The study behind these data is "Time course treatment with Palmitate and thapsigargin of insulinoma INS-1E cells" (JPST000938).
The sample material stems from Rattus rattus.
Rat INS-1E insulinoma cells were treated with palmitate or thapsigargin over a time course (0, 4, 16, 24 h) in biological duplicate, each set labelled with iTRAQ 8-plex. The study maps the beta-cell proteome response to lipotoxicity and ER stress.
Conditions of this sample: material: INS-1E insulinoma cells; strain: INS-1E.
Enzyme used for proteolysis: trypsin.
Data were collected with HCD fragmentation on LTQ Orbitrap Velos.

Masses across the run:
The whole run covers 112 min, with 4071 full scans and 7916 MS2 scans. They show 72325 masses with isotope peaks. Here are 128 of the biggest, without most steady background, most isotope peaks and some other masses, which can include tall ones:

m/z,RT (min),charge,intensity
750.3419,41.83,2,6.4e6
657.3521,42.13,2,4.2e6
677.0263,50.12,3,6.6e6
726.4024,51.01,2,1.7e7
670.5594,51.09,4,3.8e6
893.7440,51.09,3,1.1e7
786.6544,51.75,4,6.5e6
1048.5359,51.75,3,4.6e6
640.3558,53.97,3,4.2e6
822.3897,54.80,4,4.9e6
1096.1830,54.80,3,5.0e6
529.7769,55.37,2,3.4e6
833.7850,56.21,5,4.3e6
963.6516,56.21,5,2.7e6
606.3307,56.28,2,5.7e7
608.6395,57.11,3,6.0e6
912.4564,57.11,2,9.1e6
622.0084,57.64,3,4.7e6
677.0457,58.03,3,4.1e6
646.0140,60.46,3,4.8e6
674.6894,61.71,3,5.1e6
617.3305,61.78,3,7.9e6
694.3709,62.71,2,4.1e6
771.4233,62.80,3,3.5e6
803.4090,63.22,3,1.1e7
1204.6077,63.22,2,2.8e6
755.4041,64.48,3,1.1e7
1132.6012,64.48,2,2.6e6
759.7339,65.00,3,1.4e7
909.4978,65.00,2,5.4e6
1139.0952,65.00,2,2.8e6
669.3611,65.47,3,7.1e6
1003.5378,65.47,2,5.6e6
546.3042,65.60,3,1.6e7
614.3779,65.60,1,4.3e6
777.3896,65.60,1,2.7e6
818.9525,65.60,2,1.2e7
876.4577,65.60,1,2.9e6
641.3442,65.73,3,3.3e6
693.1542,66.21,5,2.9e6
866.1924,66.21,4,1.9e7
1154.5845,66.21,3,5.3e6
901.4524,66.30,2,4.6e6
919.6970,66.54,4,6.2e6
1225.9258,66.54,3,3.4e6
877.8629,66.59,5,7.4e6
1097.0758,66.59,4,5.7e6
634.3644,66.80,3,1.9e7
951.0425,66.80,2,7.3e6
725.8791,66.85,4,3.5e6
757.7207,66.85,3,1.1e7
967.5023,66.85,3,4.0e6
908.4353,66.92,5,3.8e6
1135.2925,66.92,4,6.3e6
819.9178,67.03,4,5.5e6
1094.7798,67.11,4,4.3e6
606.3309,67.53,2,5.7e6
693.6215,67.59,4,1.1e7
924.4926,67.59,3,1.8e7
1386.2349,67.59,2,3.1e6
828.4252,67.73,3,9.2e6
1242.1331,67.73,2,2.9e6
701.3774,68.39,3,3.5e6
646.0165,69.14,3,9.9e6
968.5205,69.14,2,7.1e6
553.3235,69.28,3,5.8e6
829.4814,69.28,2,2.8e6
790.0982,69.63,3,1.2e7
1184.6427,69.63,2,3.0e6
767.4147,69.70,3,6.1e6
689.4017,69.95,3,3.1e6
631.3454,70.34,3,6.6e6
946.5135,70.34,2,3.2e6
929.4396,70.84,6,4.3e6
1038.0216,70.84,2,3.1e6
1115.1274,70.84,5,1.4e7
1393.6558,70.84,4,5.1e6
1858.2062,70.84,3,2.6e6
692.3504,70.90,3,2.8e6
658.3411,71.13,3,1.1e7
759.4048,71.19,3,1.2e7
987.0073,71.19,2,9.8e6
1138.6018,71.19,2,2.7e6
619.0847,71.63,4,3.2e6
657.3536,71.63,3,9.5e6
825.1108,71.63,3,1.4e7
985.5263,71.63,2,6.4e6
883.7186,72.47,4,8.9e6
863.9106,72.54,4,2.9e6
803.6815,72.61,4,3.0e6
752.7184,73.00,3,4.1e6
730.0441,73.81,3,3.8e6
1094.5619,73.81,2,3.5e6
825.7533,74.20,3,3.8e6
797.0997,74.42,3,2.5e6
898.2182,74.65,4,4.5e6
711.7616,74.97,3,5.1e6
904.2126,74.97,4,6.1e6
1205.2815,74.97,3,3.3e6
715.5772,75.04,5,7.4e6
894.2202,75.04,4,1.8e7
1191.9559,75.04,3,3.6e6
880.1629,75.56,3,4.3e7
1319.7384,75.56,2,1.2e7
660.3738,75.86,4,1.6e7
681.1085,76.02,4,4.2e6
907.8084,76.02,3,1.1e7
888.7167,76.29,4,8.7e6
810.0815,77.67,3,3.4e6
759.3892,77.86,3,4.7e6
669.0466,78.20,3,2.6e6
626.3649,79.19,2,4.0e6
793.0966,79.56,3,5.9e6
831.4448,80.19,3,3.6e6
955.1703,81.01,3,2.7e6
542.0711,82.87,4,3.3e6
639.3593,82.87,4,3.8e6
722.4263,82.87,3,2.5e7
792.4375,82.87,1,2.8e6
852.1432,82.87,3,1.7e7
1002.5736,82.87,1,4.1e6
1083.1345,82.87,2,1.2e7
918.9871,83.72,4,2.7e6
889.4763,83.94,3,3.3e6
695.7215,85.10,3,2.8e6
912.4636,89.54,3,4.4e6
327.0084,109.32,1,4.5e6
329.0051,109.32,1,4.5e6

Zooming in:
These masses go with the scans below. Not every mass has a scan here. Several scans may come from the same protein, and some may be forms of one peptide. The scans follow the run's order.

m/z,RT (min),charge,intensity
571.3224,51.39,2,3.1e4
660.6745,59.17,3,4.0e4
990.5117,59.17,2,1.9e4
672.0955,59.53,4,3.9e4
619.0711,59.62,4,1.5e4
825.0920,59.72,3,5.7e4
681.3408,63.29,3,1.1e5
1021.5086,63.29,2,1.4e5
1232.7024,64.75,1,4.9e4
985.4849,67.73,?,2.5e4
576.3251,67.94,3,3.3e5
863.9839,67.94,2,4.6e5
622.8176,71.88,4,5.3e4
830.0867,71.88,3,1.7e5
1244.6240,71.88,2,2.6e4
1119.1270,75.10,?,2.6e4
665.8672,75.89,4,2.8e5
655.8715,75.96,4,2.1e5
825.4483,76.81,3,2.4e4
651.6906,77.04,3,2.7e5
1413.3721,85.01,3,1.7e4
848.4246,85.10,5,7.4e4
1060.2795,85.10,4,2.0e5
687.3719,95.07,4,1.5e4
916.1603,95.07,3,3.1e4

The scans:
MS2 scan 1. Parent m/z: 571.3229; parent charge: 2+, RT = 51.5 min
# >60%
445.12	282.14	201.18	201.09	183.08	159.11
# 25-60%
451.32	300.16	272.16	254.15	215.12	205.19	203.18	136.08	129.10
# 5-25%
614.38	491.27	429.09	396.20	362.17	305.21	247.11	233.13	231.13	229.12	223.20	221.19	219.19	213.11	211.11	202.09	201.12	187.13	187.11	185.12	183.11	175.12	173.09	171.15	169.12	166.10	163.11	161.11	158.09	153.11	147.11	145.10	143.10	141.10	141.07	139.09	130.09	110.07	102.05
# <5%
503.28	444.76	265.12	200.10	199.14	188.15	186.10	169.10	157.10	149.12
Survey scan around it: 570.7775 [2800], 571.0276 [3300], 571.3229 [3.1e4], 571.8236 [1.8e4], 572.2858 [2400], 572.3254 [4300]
Assigned peaks: 451.32 [y(1)], 614.38 [y(2)], 201.09 [b(2)], 300.16 [b(3)], 183.08 [b(2)-H2O], 282.14 [b(3)-H2O], 173.09 [a(2)], 272.16 [a(3)], 102.05 [Imm-E], 136.08 [Imm-Y], 305.21 [whole tag], 202.09 [b(2) 13C]
Ranking:
1. [Acetyl]-ASVVEYK[iTRAQ8plex] (very high, 99%)

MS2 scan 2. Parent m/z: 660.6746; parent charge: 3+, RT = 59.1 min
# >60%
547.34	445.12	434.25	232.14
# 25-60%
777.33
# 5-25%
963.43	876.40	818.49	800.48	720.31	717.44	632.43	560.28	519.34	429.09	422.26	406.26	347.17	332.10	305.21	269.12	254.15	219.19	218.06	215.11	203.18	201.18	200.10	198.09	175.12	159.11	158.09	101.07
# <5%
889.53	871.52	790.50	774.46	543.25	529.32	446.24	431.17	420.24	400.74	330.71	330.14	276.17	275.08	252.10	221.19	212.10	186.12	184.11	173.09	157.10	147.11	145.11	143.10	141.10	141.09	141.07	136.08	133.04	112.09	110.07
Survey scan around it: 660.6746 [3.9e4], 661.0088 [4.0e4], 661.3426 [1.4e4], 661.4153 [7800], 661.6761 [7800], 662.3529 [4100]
Assigned peaks: 175.12 [y(1)], 232.14 [y(2)], 347.17 [y(3)], 446.24 [y(4)], 560.28 [y(5)], 720.31 [y(6)], 777.33 [y(7)], 876.40 [y(8)], 963.43 [y(9)], 434.25 [b(1)], 547.34 [b(2)], 717.44 [b(4)], 818.49 [b(5)], 889.53 [b(6)], 158.09 [y(1)-NH3], 215.11 [y(2)-NH3], 330.14 [y(3)-NH3], 543.25 [y(5)-NH3], 529.32 [b(2)-H2O], 800.48 [b(5)-H2O], 871.52 [b(6)-H2O], 406.26 [a(1)], 519.34 [a(2)], 632.43 [a(3)], 790.50 [a(5)], 157.10 [int VG], 173.09 [int TA], 200.10 [int AQ], 218.06 [int GC[Carbamidomethyl]], 275.08 [int C[Carbamidomethyl]N], 332.10 [int GC[Carbamidomethyl]N], 431.17 [int VGC[Carbamidomethyl]N], 101.07 [Imm-Q], 112.09 [Imm-R-NH3], 133.04 [Imm-C(cam)], 305.21 [whole tag]
Ranking:
1. [iTRAQ8plex]-EILGTAQSVGC[Carbamidomethyl]NVDGR (very high, 99%)

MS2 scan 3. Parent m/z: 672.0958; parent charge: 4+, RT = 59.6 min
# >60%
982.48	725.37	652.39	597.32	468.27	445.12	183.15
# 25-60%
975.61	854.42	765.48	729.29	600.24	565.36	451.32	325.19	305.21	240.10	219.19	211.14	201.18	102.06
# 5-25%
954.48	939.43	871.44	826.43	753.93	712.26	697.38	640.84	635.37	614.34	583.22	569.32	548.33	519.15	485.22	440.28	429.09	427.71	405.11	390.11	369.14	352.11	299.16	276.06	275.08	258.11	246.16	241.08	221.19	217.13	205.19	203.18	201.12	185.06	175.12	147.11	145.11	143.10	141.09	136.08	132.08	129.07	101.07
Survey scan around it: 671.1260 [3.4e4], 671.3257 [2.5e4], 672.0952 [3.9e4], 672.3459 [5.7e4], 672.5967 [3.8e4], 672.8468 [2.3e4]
Assigned peaks: none
Ranking: none found

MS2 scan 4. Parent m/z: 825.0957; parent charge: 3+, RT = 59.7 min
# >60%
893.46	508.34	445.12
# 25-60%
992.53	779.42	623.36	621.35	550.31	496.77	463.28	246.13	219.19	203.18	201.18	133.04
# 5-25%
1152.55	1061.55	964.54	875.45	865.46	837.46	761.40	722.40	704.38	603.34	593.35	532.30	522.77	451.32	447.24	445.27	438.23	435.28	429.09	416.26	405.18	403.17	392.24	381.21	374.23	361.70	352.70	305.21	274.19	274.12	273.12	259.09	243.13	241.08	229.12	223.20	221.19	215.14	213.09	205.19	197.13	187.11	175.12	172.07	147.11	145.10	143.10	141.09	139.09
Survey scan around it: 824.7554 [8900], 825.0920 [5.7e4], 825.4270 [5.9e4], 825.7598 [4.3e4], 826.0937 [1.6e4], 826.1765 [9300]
Assigned peaks: 451.32 [y(1)], 508.34 [y(2)], 623.36 [y(3)], 837.46 [y(5)], 392.24 [b(1)], 463.28 [b(2)], 550.31 [b(3)], 621.35 [b(4)], 722.40 [b(5)], 779.42 [b(6)], 893.46 [b(7)], 992.53 [b(8)], 1152.55 [b(9)], 445.27 [b(2)-H2O], 532.30 [b(3)-H2O], 603.34 [b(4)-H2O], 704.38 [b(5)-H2O], 761.40 [b(6)-H2O], 875.45 [b(7)-H2O], 435.28 [a(2)], 593.35 [a(4)], 865.46 [a(7)], 964.54 [a(8)], 172.07 [int GN], 215.14 [int IE-CO], 229.12 [int ID], 241.08 [int EE-H2O], 243.13 [int IE], 246.13 [int C[Carbamidomethyl]I-CO], 259.09 [int EE], 273.12 [int TGN], 274.12 [int C[Carbamidomethyl]I], 403.17 [int C[Carbamidomethyl]IE], 133.04 [Imm-C(cam)], 305.21 [whole tag]
Ranking:
1. [iTRAQ8plex]-SASATGNVC[Carbamidomethyl]IEEIDVDGK[iTRAQ8plex] (very high, 99%)

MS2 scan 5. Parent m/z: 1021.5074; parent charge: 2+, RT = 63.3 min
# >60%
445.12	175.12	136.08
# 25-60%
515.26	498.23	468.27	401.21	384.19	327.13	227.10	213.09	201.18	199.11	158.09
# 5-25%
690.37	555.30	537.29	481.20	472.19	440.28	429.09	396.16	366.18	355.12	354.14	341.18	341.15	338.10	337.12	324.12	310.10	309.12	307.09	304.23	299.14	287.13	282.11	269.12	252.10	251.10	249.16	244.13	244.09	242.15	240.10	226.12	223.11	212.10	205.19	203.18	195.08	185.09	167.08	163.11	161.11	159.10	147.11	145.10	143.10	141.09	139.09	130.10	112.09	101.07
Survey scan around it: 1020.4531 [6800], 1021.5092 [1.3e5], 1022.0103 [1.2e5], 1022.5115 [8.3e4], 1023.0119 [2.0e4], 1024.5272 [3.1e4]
Assigned peaks: 175.12 [y(1)], 401.21 [y(3)], 515.26 [y(4)], 468.27 [b(1)], 555.30 [b(2)], 158.09 [y(1)-NH3], 287.13 [y(2)-NH3], 384.19 [y(3)-NH3], 498.23 [y(4)-NH3], 537.29 [b(2)-H2O], 440.28 [a(1)], 690.37 [a(3)], 327.13 [int PDN], 101.07 [Imm-Q], 112.09 [Imm-R-NH3], 136.08 [Imm-Y]
Ranking:
1. [iTRAQ8plex]-YSYLQQDLPDNPER (high, 90%)

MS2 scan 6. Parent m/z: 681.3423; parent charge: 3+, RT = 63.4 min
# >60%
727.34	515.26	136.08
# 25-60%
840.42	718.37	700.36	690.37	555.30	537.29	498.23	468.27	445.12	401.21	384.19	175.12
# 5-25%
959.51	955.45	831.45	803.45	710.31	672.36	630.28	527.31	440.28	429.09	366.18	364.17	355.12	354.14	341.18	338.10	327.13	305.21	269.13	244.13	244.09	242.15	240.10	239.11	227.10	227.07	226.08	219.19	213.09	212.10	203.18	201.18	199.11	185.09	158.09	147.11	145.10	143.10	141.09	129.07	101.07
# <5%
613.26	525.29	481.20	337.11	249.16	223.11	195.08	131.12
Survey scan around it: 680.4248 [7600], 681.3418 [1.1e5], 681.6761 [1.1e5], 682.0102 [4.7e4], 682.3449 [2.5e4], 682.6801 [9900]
The same neutral mass as scan 5, in a different charge state and at about the same time. Recurring here: scan 5's b(1), b(2), y(1), y(3) and y(4).
Assigned peaks: 175.12 [y(1)], 401.21 [y(3)], 515.26 [y(4)], 630.28 [y(5)], 727.34 [y(6)], 364.17 [y(6)^2], 840.42 [y(7)], 955.45 [y(8)], 468.27 [b(1)], 555.30 [b(2)], 718.37 [b(3)], 831.45 [b(4)], 959.51 [b(5)], 158.09 [y(1)-NH3], 384.19 [y(3)-NH3], 498.23 [y(4)-NH3], 613.26 [y(5)-NH3], 710.31 [y(6)-NH3], 537.29 [b(2)-H2O], 700.36 [b(3)-H2O], 440.28 [a(1)], 527.31 [a(2)], 690.37 [a(3)], 803.45 [a(4)], 185.09 [int PD-CO], 199.11 [int PE-CO], 212.10 [int NP], 213.09 [int PD], 227.10 [int PE], 242.15 [int LQ], 244.09 [int QD], 327.13 [int PDN], 101.07 [Imm-Q], 136.08 [Imm-Y], 305.21 [whole tag]
Ranking:
1. [iTRAQ8plex]-YSYLQQDLPDNPER (very high, 99%)

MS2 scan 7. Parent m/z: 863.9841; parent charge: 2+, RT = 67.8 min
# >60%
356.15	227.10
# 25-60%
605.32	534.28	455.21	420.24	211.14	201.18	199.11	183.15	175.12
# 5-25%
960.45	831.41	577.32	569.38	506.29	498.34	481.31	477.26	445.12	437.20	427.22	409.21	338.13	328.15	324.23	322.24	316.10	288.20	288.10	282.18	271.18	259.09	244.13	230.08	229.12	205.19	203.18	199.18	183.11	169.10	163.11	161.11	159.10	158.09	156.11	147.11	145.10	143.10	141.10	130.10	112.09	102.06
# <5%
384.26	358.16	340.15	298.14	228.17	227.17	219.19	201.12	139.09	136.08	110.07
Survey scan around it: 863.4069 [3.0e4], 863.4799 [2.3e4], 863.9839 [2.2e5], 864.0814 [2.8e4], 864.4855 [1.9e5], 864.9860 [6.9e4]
Assigned peaks: 175.12 [y(1)], 288.20 [y(2)], 498.34 [y(4)], 569.38 [y(5)], 384.26 [y(7)^2], 420.24 [b(1)], 477.26 [b(2)], 534.28 [b(3)], 605.32 [b(4)], 831.41 [b(6)], 960.45 [b(7)], 158.09 [y(1)-NH3], 271.18 [y(2)-NH3], 481.31 [y(4)-NH3], 506.29 [a(3)], 577.32 [a(4)], 282.18 [int APL], 298.14 [int APE], 324.23 [int PLL], 338.13 [int PEE-H2O], 340.15 [int EEV-H2O], 356.15 [int PEE], 358.16 [int EEV], 455.21 [int PEEV], 102.06 [Imm-E], 112.09 [Imm-R-NH3]
Ranking:
1. [iTRAQ8plex]-DGGAPEEVVAPLLR (very high, 99%)

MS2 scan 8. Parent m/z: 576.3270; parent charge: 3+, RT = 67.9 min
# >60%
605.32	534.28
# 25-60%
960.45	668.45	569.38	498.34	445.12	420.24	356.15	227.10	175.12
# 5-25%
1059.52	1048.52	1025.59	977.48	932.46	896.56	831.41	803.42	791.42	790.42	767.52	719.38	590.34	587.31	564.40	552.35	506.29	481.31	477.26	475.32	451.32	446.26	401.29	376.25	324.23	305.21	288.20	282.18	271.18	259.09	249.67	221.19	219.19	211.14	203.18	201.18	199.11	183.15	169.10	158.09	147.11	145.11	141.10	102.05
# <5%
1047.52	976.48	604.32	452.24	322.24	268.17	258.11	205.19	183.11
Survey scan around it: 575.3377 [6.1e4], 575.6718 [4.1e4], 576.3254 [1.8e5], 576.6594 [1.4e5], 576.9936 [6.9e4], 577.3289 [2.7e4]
The same neutral mass as scan 7, in a different charge state and at about the same time. The peaks in common include scan 7's b(3), b(4), b(6), b(7), y(1), y(2), y(4) and y(5).
Assigned peaks: 175.12 [y(1)], 288.20 [y(2)], 401.29 [y(3)], 498.34 [y(4)], 249.67 [y(4)^2], 569.38 [y(5)], 668.45 [y(6)], 767.52 [y(7)], 896.56 [y(8)], 1025.59 [y(9)], 420.24 [b(1)], 477.26 [b(2)], 534.28 [b(3)], 605.32 [b(4)], 831.41 [b(6)], 960.45 [b(7)], 1059.52 [b(8)], 158.09 [y(1)-NH3], 271.18 [y(2)-NH3], 481.31 [y(4)-NH3], 552.35 [y(5)-NH3], 587.31 [b(4)-H2O], 506.29 [a(3)], 803.42 [a(6)], 932.46 [a(7)], 141.10 [int AP-CO], 169.10 [int AP], 183.15 [int PL-CO], 199.11 [int PE-CO], 211.14 [int PL], 227.10 [int PE], 259.09 [int EE], 268.17 [int VAP], 282.18 [int APL], 324.23 [int PLL], 356.15 [int PEE], 102.05 [Imm-E], 305.21 [whole tag]
Ranking:
1. [iTRAQ8plex]-DGGAPEEVVAPLLR (very high, 99%)

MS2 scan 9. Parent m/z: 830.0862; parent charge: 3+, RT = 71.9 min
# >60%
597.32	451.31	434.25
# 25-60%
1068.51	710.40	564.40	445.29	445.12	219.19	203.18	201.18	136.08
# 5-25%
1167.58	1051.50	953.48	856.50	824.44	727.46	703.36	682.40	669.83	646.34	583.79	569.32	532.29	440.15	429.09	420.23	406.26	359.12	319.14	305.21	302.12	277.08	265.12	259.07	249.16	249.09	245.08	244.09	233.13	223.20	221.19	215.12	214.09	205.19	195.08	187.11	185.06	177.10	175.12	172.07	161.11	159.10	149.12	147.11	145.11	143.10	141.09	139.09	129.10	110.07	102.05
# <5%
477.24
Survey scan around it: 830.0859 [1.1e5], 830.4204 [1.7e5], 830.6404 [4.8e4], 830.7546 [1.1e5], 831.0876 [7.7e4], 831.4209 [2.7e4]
Assigned peaks: 451.31 [y(1)], 564.40 [y(2)], 727.46 [y(3)], 856.50 [y(4)], 434.25 [b(1)], 597.32 [b(2)], 710.40 [b(3)], 824.44 [b(4)], 953.48 [b(5)], 1068.51 [b(6)], 1167.58 [b(7)], 406.26 [a(1)], 569.32 [a(2)], 682.40 [a(3)], 172.07 [int NG], 244.09 [int NE], 245.08 [int ED], 249.09 [int M[Oxidation]E-CO], 259.07 [int M[Oxidation]E-H2O], 277.08 [int M[Oxidation]E], 319.14 [int NGF], 359.12 [int NED], 440.15 [int M[Oxidation]EY], 102.05 [Imm-E], 136.08 [Imm-Y], 305.21 [whole tag]
Ranking:
1. [iTRAQ8plex]-EYLNEDVNGFM[Oxidation]EYLK[iTRAQ8plex] (very high, 99%)

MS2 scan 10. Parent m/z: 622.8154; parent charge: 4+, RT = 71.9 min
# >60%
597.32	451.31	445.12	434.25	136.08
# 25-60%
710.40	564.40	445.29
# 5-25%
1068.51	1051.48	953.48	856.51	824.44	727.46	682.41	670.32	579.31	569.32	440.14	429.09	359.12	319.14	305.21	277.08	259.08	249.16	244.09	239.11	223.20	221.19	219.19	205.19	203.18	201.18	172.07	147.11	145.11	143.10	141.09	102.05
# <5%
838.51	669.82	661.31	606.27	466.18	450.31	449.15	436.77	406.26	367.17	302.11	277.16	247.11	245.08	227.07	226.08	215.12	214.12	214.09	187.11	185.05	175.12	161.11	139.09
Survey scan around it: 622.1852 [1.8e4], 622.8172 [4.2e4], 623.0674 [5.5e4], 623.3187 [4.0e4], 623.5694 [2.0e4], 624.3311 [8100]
Same neutral mass as scan 9, in a different charge state and at about the same time. Recurring here: scan 9's b(3), b(4), b(5), b(6), y(1), y(2), y(3) and y(4).
Assigned peaks: 451.31 [y(1)], 564.40 [y(2)], 727.46 [y(3)], 856.51 [y(4)], 434.25 [b(1)], 597.32 [b(2)], 710.40 [b(3)], 824.44 [b(4)], 953.48 [b(5)], 1068.51 [b(6)], 579.31 [b(2)-H2O], 1051.48 [b(6)-NH3], 406.26 [a(1)], 569.32 [a(2)], 682.41 [a(3)], 172.07 [int NG], 214.12 [int VN], 226.08 [int NE-H2O], 227.07 [int ED-H2O], 244.09 [int NE], 245.08 [int ED], 249.16 [int YL-CO], 259.08 [int M[Oxidation]E-H2O], 277.08 [int M[Oxidation]E], 277.16 [int YL], 319.14 [int NGF], 359.12 [int NED], 440.14 [int M[Oxidation]EY], 466.18 [int NGFM[Oxidation]], 102.05 [Imm-E], 136.08 [Imm-Y], 305.21 [whole tag]
Ranking:
1. [iTRAQ8plex]-EYLNEDVNGFM[Oxidation]EYLK[iTRAQ8plex] (very high, 99%)

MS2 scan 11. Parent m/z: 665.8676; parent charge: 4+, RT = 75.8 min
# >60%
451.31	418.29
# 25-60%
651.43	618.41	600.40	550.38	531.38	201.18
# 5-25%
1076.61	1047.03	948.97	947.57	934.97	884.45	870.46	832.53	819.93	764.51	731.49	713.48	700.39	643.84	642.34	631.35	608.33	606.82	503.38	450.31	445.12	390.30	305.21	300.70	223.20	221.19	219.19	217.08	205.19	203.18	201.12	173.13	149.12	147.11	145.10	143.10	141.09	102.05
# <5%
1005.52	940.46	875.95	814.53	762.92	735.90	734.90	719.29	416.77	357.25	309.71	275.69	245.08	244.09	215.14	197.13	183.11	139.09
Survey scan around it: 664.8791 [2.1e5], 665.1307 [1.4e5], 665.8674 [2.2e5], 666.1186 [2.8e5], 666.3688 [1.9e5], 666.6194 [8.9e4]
Assigned peaks: 451.31 [y(1)], 550.38 [y(2)], 275.69 [y(2)^2], 651.43 [y(3)], 764.51 [y(4)], 608.33 [y(8)^2], 643.84 [y(9)^2], 700.39 [y(10)^2], 735.90 [y(11)^2], 418.29 [b(1)], 531.38 [b(2)], 618.41 [b(3)], 731.49 [b(4)], 832.53 [b(5)], 947.57 [b(6)], 1076.61 [b(7)], 600.40 [b(3)-H2O], 713.48 [b(4)-H2O], 814.53 [b(5)-H2O], 390.30 [a(1)], 503.38 [a(2)], 173.13 [int IS-CO], 183.11 [int IS-H2O], 197.13 [int LT-H2O], 201.12 [int IS], 215.14 [int LT], 217.08 [int TD], 244.09 [int EN], 245.08 [int DE], 102.05 [Imm-E], 305.21 [whole tag]
Ranking:
1. [iTRAQ8plex]-LISLTDENALAGNEELTVK[iTRAQ8plex] and a sodium ion in place of a proton (+21.982 Da), position not fixed by the fragments (high, 90%)

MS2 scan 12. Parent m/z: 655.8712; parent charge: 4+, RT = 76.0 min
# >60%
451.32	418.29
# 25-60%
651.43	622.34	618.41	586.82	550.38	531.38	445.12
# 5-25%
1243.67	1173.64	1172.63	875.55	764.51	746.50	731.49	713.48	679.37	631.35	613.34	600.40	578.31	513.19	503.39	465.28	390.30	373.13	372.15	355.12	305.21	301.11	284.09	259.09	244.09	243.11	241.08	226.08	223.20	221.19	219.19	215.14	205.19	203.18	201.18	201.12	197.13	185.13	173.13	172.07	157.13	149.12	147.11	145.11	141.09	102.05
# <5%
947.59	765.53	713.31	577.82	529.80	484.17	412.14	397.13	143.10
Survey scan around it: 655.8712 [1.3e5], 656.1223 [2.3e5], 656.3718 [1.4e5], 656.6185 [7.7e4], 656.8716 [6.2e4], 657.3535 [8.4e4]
Assigned peaks: none
Ranking: no reliable match

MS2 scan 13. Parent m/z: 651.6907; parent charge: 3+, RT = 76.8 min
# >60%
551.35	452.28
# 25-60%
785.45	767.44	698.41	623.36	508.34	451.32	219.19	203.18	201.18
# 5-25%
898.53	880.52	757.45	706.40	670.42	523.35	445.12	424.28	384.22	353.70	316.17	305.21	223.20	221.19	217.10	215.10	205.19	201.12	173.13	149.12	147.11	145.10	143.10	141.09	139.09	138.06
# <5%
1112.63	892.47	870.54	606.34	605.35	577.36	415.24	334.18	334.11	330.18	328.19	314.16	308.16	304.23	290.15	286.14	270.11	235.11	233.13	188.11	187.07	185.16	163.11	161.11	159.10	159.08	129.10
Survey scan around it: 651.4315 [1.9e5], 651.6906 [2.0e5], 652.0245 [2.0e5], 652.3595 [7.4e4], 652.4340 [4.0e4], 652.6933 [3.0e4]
Assigned peaks: none
Ranking: none found

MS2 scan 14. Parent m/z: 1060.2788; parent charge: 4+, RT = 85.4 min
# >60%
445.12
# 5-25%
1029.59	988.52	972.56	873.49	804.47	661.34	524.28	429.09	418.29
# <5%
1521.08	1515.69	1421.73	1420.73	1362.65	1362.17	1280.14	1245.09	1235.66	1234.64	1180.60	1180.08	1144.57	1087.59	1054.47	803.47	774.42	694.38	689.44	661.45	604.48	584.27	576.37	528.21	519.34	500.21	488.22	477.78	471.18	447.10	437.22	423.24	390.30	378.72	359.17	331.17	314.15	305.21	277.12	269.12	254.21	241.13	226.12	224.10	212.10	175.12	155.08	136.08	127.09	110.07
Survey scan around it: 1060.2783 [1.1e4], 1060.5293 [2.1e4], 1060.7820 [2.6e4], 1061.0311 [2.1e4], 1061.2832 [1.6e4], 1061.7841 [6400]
Assigned peaks: 175.12 [y(1)], 423.24 [y(3)], 524.28 [y(4)], 661.34 [y(5)], 331.17 [y(5)^2], 774.42 [y(6)], 873.49 [y(7)], 988.52 [y(8)], 1087.59 [y(9)], 1420.73 [y(12)], 1144.57 [y(20)^2], 1180.08 [y(21)^2], 1280.14 [y(23)^2], 418.29 [b(1)], 519.34 [b(2)], 576.37 [b(3)], 689.44 [b(4)], 804.47 [b(5)], 972.56 [b(7)], 1029.59 [b(8)], 390.30 [a(1)], 661.45 [a(4)], 226.12 [int PAG], 269.12 [int GPN], 359.17 [int PNF], 437.22 [int PAGPN], 488.22 [int PNFE], 584.27 [int PAGPNF], 110.07 [Imm-H], 136.08 [Imm-Y], 305.21 [whole tag], 1180.60 [y(21)^2 13C], 1421.73 [y(12) 13C]
Ranking:
1. [iTRAQ8plex]-ITGLDPAGPNFEYAEAPSRLSPDDADFVDVLHTFTR (very high, 99%)

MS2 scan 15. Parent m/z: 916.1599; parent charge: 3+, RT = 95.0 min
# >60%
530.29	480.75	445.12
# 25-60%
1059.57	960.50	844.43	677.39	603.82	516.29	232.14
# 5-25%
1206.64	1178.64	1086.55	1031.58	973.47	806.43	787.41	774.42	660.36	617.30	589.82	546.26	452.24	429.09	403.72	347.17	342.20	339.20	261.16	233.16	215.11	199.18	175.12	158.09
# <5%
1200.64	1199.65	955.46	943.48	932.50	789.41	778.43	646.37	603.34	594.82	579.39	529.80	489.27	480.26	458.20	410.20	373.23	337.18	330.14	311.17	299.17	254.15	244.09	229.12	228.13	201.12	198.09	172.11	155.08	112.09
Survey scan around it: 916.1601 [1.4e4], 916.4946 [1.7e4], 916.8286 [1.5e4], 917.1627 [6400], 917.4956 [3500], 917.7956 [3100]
Assigned peaks: 175.12 [y(1)], 232.14 [y(2)], 347.17 [y(3)], 546.26 [y(5)], 617.30 [y(6)], 787.41 [y(8)], 844.43 [y(9)], 973.47 [y(10)], 1086.55 [y(11)], 1199.65 [y(12)], 677.39 [b(3)], 339.20 [b(3)^2], 806.43 [b(4)], 403.72 [b(4)^2], 452.24 [b(5)^2], 960.50 [b(6)], 480.75 [b(6)^2], 1059.57 [b(7)], 530.29 [b(7)^2], 1206.64 [b(8)], 603.82 [b(8)^2], 660.36 [b(9)^2], 774.42 [b(11)^2], 1200.64 [b(20)^2], 158.09 [y(1)-NH3], 215.11 [y(2)-NH3], 330.14 [y(3)-NH3], 458.20 [y(4)-NH3], 955.46 [y(10)-H2O], 789.41 [b(4)-NH3], 943.48 [b(6)-NH3], 594.82 [b(8)-H2O^2], 778.43 [a(4)], 932.50 [a(6)], 1031.58 [a(7)], 1178.64 [a(8)], 155.08 [int PG], 201.12 [int LD-CO], 228.13 [int GGL], 229.12 [int LD], 233.16 [int FI-CO], 244.09 [int QD], 254.15 [int PGV], 261.16 [int FI], 299.17 [int GGLA], 342.20 [int ILD], 489.27 [int FILD], 112.09 [Imm-R-NH3]
Ranking:
1. [iTRAQ8plex]-RTDEPGVFILDLLEGGLAAQDGR (very high, 99%)

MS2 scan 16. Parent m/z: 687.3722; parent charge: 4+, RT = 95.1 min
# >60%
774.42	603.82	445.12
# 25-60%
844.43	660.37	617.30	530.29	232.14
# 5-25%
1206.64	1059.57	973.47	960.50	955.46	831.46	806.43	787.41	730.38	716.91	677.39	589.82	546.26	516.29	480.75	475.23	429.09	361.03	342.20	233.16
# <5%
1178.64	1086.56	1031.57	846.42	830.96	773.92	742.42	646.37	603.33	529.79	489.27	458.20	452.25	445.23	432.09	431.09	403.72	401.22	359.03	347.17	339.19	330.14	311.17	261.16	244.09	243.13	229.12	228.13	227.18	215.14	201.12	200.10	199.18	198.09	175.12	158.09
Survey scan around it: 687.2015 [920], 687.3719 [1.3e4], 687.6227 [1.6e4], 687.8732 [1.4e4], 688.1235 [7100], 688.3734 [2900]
Same neutral mass as scan 15, in a different charge state and at about the same time. Recurring here: that scan's y(2), y(3), y(5), y(6), y(8), y(9), y(10) and y(11).
Assigned peaks: 175.12 [y(1)], 232.14 [y(2)], 347.17 [y(3)], 475.23 [y(4)], 546.26 [y(5)], 617.30 [y(6)], 730.38 [y(7)], 787.41 [y(8)], 844.43 [y(9)], 973.47 [y(10)], 1086.56 [y(11)], 677.39 [b(3)], 339.19 [b(3)^2], 806.43 [b(4)], 403.72 [b(4)^2], 452.25 [b(5)^2], 960.50 [b(6)], 480.75 [b(6)^2], 1059.57 [b(7)], 530.29 [b(7)^2], 1206.64 [b(8)], 603.82 [b(8)^2], 660.37 [b(9)^2], 716.91 [b(10)^2], 774.42 [b(11)^2], 830.96 [b(12)^2], 158.09 [y(1)-NH3], 330.14 [y(3)-NH3], 458.20 [y(4)-NH3], 955.46 [y(10)-H2O], 1031.57 [a(7)], 1178.64 [a(8)], 199.18 [int IL-CO], 200.10 [int AQ], 201.12 [int LD-CO], 215.14 [int LE-CO], 227.18 [int IL], 228.13 [int GGL], 229.12 [int LD], 233.16 [int FI-CO], 243.13 [int LE], 244.09 [int QD], 261.16 [int FI], 342.20 [int ILD], 401.22 [int PGVF], 489.27 [int FILD], 831.46 [b(12)^2 13C]
Ranking:
1. [iTRAQ8plex]-RTDEPGVFILDLLEGGLAAQDGR (very high, 99%)

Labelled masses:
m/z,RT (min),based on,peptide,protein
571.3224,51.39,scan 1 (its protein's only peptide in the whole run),[Acetyl]-ASVVEYK[iTRAQ8plex],Ate1 (rests on one peptide)
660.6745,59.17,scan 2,[iTRAQ8plex]-EILGTAQSVGC[Carbamidomethyl]NVDGR,Rpl12
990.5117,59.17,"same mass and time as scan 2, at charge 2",[iTRAQ8plex]-EILGTAQSVGC[Carbamidomethyl]NVDGR,Rpl12
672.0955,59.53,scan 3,unassigned,-
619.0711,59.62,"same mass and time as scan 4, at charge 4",[iTRAQ8plex]-SASATGNVC[Carbamidomethyl]IEEIDVDGK[iTRAQ8plex],Lmnb1
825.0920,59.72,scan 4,[iTRAQ8plex]-SASATGNVC[Carbamidomethyl]IEEIDVDGK[iTRAQ8plex],Lmnb1
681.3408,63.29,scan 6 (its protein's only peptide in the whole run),[iTRAQ8plex]-YSYLQQDLPDNPER,Trim27 (rests on one peptide)
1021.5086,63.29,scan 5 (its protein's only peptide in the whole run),[iTRAQ8plex]-YSYLQQDLPDNPER,Trim27 (rests on one peptide)
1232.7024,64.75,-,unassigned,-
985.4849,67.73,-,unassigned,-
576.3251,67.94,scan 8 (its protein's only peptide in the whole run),[iTRAQ8plex]-DGGAPEEVVAPLLR,Tpgs1 (rests on one peptide)
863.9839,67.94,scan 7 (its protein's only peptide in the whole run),[iTRAQ8plex]-DGGAPEEVVAPLLR,Tpgs1 (rests on one peptide)
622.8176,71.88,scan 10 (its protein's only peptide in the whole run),[iTRAQ8plex]-EYLNEDVNGFM[Oxidation]EYLK[iTRAQ8plex],Zcchc9 (rests on one peptide)
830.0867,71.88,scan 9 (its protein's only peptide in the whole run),[iTRAQ8plex]-EYLNEDVNGFM[Oxidation]EYLK[iTRAQ8plex],Zcchc9 (rests on one peptide)
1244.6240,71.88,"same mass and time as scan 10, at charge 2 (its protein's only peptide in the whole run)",[iTRAQ8plex]-EYLNEDVNGFM[Oxidation]EYLK[iTRAQ8plex],Zcchc9 (rests on one peptide)
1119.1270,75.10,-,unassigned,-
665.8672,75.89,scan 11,[iTRAQ8plex]-LISLTDENALAGNEELTVK[iTRAQ8plex] with a sodium ion in place of a proton (+21.982 Da); the site is not settled,Hsp90b1
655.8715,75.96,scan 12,unassigned,-
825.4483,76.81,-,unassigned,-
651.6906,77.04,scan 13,unassigned,-
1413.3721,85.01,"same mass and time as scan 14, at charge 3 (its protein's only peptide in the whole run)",[iTRAQ8plex]-ITGLDPAGPNFEYAEAPSRLSPDDADFVDVLHTFTR,Lpl (rests on one peptide)
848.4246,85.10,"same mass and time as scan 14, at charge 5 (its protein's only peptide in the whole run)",[iTRAQ8plex]-ITGLDPAGPNFEYAEAPSRLSPDDADFVDVLHTFTR,Lpl (rests on one peptide)
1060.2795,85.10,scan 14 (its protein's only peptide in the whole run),[iTRAQ8plex]-ITGLDPAGPNFEYAEAPSRLSPDDADFVDVLHTFTR,Lpl (rests on one peptide)
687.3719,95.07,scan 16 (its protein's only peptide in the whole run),[iTRAQ8plex]-RTDEPGVFILDLLEGGLAAQDGR,Lnx2 (rests on one peptide)
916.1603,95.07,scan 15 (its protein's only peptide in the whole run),[iTRAQ8plex]-RTDEPGVFILDLLEGGLAAQDGR,Lnx2 (rests on one peptide)